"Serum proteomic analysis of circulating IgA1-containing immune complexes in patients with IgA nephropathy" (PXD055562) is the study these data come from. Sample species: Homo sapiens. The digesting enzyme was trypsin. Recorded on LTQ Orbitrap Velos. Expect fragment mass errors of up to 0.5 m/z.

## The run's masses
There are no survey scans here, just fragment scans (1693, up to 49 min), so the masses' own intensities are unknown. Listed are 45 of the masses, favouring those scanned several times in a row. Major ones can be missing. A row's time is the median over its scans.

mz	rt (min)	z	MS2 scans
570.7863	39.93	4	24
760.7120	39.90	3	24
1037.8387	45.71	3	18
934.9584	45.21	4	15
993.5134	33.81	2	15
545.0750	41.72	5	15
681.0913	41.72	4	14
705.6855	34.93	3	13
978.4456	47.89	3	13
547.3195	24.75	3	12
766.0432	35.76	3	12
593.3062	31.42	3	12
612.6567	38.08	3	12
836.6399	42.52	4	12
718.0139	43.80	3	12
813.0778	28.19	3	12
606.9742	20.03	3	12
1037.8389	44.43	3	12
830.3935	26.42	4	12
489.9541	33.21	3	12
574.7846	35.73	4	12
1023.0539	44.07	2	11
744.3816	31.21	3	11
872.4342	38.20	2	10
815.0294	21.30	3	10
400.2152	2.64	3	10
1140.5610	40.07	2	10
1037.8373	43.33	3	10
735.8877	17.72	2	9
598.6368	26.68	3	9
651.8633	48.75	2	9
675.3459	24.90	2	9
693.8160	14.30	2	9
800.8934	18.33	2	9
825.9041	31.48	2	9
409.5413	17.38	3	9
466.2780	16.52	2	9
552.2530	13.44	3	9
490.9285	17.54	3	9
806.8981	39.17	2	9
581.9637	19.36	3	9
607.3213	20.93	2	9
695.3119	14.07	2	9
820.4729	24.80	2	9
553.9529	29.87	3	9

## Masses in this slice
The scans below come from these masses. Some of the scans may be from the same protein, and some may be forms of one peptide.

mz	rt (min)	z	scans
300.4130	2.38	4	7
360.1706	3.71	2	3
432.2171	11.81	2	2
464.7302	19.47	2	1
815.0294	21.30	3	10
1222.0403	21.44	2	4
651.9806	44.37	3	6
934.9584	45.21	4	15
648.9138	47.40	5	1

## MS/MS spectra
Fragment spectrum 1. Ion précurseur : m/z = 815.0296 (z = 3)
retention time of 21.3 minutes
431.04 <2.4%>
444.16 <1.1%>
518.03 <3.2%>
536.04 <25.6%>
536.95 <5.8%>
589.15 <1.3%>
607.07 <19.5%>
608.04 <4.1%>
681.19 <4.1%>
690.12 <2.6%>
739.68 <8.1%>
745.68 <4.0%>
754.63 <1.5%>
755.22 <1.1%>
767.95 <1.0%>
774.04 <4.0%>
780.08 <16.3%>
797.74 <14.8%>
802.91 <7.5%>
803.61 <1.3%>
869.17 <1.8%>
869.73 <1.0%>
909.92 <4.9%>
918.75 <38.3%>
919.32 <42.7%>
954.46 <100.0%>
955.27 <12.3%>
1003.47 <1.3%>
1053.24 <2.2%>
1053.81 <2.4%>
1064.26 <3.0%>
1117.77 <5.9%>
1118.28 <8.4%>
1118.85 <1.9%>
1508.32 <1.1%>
Call: SYSCQVTHEGSTVEKTVAPTECS - 0.90
From: Immunoglobulin lambda constant 3 (IGLC3, P0DOY3) (or a close relative)
Peaks accounted for: y5 at 536.04 | y5 isotope at 536.95 | y6 at 607.07 | y6 isotope at 608.04 | b13-H2O²⁺ at 681.19 | b13²⁺ at 690.12 | b21-H2O³⁺ at 739.68 | b22³⁺ or y22-H2O³⁺ at 780.08 | b17-H2O²⁺ at 909.92 | b17²⁺ at 919.32 | b18²⁺ at 954.46 | b21²⁺ at 1118.28

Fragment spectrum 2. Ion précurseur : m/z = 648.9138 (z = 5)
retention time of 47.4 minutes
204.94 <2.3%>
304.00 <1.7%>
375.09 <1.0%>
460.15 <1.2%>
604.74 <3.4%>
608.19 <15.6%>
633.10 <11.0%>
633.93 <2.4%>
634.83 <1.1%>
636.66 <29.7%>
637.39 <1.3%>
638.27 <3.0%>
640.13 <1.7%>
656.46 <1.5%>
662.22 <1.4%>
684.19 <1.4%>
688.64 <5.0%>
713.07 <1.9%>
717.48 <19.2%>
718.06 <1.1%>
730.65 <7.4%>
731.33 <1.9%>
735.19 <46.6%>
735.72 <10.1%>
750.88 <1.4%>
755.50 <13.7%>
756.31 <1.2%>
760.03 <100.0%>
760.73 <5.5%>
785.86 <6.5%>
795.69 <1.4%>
Call: TCVADESAENCDKSLHTLFGDKLCTVATLR - 0.60
From: Albumin (ALB, P02768), if the peptide is right
Peaks accounted for: b2 at 204.94 | y20-H2O³⁺ at 735.19

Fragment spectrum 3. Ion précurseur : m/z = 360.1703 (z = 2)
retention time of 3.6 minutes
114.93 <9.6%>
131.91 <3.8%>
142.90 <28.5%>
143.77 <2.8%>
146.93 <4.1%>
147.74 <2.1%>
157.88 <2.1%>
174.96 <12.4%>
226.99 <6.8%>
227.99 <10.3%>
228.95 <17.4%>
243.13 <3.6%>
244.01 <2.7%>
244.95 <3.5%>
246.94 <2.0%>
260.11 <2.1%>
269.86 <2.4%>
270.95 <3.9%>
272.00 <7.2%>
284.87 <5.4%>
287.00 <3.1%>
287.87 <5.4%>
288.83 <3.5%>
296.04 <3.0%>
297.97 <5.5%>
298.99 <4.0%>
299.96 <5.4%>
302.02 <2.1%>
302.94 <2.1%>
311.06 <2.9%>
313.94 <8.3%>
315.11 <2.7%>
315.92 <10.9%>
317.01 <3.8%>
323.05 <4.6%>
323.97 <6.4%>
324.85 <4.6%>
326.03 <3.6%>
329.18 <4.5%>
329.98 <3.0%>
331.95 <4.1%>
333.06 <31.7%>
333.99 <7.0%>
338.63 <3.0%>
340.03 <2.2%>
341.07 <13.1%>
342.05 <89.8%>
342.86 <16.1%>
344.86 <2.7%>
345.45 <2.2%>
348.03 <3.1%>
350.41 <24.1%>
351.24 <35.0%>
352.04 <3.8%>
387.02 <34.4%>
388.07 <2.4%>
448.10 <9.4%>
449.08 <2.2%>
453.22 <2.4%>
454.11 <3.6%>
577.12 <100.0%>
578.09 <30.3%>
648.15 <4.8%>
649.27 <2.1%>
Call: AAEDSAR - 0.60
Peaks accounted for: a2 at 114.93 | b2 at 142.90 | y1 at 174.96 | y2-H2O at 227.99 | y2-NH3 at 228.95 | b3 at 272.00 | y3 at 333.06 | precursor-H2O²⁺ at 351.24 | b4 at 387.02 | b4 isotope at 388.07 | y4 at 448.10 | y4 isotope at 449.08 | y5 at 577.12 | y5 isotope at 578.09 | y6 at 648.15 | y6 isotope at 649.27

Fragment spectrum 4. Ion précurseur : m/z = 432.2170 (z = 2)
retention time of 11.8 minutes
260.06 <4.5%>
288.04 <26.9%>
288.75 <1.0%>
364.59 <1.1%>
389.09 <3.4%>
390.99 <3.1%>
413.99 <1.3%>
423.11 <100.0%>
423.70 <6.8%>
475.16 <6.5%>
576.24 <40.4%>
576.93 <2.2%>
Call: EASCKTPK - 0.30
From: Inactive serine/threonine-protein kinase TEX14 (TEX14, Q8IWB6), if the peptide is right
Peaks accounted for: a3 at 260.06 | b3 at 288.04 | b4 at 390.99 | precursor-H2O²⁺ at 423.11 | y5 at 576.24

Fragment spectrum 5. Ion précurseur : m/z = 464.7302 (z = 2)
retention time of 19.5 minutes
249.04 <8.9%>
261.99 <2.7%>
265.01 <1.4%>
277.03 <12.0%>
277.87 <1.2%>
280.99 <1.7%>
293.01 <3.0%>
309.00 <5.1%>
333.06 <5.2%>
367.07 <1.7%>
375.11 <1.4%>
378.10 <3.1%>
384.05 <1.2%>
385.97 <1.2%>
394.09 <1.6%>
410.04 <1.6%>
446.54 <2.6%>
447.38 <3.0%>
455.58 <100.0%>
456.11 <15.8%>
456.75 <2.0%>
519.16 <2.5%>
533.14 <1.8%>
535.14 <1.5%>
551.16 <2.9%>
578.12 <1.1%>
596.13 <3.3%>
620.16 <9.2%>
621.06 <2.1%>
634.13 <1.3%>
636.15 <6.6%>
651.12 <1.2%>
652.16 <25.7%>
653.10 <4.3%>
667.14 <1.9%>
Call: IYTM[+15.9949]AADK - 0.75
From: Brefeldin A-inhibited guanine nucleotide-exchange protein 3 (ARFGEF3, Q5TH69), if the peptide is right
Peaks accounted for: a2 at 249.04 | y2 at 261.99 | b2 at 277.03 | y3 at 333.06 | b3 at 378.10 | precursor-H2O²⁺ at 455.58 | y5 at 551.16 | b5 at 596.13 | y6 at 652.16 | y6 isotope at 653.10

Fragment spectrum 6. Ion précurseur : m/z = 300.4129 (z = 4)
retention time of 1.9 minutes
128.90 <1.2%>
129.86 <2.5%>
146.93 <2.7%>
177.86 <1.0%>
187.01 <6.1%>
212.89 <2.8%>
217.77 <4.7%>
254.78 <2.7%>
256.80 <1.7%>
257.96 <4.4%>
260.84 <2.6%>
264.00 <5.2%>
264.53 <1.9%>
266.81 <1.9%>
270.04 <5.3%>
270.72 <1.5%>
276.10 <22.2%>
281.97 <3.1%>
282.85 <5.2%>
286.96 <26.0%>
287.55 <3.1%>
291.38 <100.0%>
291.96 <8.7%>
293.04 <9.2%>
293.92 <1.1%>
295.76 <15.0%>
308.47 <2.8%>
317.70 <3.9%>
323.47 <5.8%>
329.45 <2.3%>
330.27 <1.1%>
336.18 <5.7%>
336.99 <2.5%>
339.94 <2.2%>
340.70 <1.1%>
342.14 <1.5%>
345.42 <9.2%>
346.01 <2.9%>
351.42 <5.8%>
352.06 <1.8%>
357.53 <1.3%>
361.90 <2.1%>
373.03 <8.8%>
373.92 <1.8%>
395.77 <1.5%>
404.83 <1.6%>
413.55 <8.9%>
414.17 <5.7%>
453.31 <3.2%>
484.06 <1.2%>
Call: VEPEKKDPEK - 0.40
From: Ensconsin (MAP7, Q14244), if the peptide is right
Peaks accounted for: y2 at 276.10 | y7³⁺ or b5²⁺ at 291.96 | y6²⁺ or y3 at 373.03 | b7²⁺ at 413.55

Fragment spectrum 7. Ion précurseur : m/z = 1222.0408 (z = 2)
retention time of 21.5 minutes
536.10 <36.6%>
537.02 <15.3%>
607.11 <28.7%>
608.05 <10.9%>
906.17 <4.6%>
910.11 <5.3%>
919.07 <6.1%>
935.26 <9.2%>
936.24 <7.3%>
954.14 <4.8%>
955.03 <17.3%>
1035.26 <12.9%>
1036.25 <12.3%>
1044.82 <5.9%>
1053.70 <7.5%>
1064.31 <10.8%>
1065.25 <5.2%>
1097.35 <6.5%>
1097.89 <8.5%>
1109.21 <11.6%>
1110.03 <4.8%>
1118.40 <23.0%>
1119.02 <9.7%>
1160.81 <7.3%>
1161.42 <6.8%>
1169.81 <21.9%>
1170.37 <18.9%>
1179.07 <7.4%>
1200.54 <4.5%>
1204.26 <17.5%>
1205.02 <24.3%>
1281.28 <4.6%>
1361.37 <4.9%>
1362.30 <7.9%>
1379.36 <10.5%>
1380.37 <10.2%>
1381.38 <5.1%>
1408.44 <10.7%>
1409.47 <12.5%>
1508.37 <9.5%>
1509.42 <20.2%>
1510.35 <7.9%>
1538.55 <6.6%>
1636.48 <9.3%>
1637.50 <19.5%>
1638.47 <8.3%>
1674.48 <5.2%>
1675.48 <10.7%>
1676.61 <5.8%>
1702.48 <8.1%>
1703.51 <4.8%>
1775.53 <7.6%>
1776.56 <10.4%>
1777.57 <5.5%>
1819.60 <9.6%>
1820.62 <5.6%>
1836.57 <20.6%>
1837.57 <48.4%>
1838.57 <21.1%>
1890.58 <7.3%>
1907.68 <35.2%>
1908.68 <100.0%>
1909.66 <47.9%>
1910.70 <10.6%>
Call: SYSCQVTHEGSTVEKTVAPTECS - 0.99
From: Immunoglobulin lambda constant 3 (IGLC3, P0DOY3) (or a close relative)
Peaks accounted for: y5 at 536.10 | y5 isotope at 537.02 | y6 at 607.11 | y6 isotope at 608.05 | b8 at 906.17 | y9 at 935.26 | b9 at 1035.26 | y10 at 1064.31 | y10 isotope at 1065.25 | y21²⁺ at 1097.35 | b11-H2O at 1161.42 | b13-H2O at 1361.37 | b13-NH3 at 1362.30 | b13 at 1379.36 | b13 isotope at 1380.37 | y14 at 1408.44 | b14 at 1508.37 | b15 at 1636.48 | y16 at 1674.48 | y17 at 1775.53 | y17 isotope at 1776.56 | b17-NH3 at 1819.60 | b17-NH3 isotope at 1820.62 | b17 at 1836.57 | b18-NH3 at 1890.58 | b18 at 1907.68

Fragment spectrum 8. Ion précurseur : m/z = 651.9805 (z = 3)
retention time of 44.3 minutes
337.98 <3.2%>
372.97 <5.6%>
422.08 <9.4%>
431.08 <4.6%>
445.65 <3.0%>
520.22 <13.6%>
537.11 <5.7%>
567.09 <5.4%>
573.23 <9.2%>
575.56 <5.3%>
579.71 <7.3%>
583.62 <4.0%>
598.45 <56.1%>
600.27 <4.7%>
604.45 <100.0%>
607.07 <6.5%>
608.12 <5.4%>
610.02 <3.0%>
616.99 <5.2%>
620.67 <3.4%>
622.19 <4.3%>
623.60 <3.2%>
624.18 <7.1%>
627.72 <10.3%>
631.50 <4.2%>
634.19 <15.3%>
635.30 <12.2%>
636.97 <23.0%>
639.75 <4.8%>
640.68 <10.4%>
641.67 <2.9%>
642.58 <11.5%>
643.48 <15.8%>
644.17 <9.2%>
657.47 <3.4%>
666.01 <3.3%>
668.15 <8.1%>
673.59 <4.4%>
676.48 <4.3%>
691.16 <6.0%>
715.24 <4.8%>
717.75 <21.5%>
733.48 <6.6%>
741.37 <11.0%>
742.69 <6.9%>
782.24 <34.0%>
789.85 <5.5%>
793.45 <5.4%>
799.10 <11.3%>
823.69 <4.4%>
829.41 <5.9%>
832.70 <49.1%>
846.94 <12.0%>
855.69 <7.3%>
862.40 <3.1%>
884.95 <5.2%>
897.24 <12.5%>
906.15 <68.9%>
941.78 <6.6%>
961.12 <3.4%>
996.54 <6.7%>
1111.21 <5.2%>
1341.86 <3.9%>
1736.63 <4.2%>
Call: AAFTECCQAADKAACLLPK - 0.99
From: Albumin (ALB, P02768)
Peaks accounted for: y8²⁺ at 422.08 | b5 at 520.22 | y5 at 573.23 | y17³⁺ at 604.45 | y6 at 644.17 | b14²⁺ at 691.16 | y7 at 715.24 | y14²⁺ at 717.75 | b15²⁺ at 742.69 | y15²⁺ at 782.24 | b16²⁺ at 799.10 | y16²⁺ at 832.70 | b17-H2O²⁺ at 846.94 | y17-H2O²⁺ or a9 at 897.24 | y17²⁺ at 906.15 | y18²⁺ at 941.78 | b11 at 1111.21

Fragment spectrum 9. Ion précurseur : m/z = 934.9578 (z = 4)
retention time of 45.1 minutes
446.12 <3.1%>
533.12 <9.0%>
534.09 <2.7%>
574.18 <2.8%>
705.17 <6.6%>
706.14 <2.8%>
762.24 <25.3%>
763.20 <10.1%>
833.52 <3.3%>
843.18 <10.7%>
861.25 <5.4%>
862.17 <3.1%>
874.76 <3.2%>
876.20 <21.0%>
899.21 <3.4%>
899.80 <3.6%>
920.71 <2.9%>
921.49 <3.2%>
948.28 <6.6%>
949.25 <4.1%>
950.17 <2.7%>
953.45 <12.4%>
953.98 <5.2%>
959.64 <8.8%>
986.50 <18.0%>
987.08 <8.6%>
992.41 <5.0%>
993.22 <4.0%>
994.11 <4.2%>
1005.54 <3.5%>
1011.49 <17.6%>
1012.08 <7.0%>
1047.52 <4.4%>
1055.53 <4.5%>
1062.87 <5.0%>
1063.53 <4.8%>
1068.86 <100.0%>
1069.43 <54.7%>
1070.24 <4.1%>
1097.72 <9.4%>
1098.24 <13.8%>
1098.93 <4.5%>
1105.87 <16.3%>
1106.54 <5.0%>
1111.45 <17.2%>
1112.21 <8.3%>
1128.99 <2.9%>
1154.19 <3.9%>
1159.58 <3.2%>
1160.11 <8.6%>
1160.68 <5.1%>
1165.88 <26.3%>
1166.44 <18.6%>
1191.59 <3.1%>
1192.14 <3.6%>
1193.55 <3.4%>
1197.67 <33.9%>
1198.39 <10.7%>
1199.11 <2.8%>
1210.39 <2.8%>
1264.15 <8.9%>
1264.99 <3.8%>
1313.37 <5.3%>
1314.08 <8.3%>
Call: AAVYQPQPHPQPPPYGHCVTDSGVVYSVGMQWLK - 0.90
From: Fibronectin (FN1, P02751)
Peaks accounted for: y3 at 446.12 | b5 at 533.12 | b5 isotope at 534.09 | y4 at 574.18 | y5 at 705.17 | y5 isotope at 706.14 | y6 at 762.24 | y6 isotope at 763.20 | b24³⁺ or y7-H2O at 843.18 | y7 at 861.25 | y7 isotope at 862.17 | b25³⁺ at 876.20 | y8 at 948.28 | y8 isotope at 949.25 | b27³⁺ at 959.64 | b9 at 992.41 | b9 isotope at 993.22 | b29³⁺ at 1011.49 | y29³⁺ at 1068.86 | y9 at 1111.45 | y31³⁺ at 1165.88 | b33³⁺ at 1197.67 | y10 at 1210.39 | b24²⁺ at 1264.15 | b25²⁺ at 1314.08

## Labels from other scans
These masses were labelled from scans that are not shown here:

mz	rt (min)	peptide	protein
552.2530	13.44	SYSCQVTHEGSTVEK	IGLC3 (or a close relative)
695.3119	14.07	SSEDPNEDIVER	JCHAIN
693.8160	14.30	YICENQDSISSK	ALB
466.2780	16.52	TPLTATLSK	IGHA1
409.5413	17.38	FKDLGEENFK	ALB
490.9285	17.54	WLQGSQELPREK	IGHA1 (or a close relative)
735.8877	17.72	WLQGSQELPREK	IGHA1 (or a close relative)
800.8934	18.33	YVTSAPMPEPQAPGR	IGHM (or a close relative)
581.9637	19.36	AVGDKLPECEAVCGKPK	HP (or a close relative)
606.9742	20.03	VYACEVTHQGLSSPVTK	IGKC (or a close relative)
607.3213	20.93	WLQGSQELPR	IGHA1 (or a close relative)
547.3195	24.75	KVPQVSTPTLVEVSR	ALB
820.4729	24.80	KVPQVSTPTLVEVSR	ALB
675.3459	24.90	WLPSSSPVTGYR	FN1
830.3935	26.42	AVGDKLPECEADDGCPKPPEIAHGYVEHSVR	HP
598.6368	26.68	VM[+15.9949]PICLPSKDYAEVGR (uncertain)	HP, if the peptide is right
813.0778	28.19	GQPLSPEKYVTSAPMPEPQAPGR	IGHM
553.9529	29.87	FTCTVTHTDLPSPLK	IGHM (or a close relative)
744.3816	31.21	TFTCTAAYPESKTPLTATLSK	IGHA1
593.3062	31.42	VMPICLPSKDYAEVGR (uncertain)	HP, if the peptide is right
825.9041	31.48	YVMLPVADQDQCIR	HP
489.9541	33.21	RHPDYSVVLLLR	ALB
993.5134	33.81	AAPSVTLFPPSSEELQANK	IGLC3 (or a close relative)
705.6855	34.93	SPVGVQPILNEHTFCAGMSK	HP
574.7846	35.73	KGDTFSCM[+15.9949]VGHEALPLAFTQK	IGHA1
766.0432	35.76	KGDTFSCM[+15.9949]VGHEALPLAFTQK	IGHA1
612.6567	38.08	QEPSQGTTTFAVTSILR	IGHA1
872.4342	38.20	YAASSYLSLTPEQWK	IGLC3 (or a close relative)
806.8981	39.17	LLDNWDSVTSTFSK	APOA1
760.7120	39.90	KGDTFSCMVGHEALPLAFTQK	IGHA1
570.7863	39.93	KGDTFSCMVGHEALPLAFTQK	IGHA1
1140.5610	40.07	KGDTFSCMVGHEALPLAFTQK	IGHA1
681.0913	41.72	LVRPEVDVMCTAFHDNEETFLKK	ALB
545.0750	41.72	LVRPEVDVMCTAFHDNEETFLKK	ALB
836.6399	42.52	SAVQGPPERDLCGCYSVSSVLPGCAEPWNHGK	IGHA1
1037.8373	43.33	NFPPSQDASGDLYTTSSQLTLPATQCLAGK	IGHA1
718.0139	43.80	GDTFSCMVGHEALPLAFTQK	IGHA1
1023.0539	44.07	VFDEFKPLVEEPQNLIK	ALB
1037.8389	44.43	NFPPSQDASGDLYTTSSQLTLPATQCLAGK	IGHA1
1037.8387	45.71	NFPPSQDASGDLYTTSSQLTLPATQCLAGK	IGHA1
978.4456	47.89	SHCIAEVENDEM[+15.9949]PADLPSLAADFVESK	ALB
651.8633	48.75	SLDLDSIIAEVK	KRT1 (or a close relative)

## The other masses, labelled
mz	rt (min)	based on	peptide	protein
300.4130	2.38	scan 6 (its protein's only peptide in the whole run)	VEPEKKDPEK (only a guess)	MAP7, if the peptide is right (rests on one peptide)
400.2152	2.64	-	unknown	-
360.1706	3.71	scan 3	AAEDSAR (uncertain)	-
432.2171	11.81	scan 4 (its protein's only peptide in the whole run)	EASCKTPK (only a guess)	TEX14, if the peptide is right (rests on one peptide)
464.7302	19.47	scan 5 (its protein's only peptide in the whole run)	IYTM[+15.9949]AADK (uncertain)	ARFGEF3, if the peptide is right (rests on one peptide)
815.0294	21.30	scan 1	SYSCQVTHEGSTVEKTVAPTECS	IGLC3 (or a close relative)
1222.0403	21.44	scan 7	SYSCQVTHEGSTVEKTVAPTECS	IGLC3 (or a close relative)
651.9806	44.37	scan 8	AAFTECCQAADKAACLLPK	ALB
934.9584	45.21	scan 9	AAVYQPQPHPQPPPYGHCVTDSGVVYSVGMQWLK	FN1
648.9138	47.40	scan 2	TCVADESAENCDKSLHTLFGDKLCTVATLR (uncertain)	ALB, if the peptide is right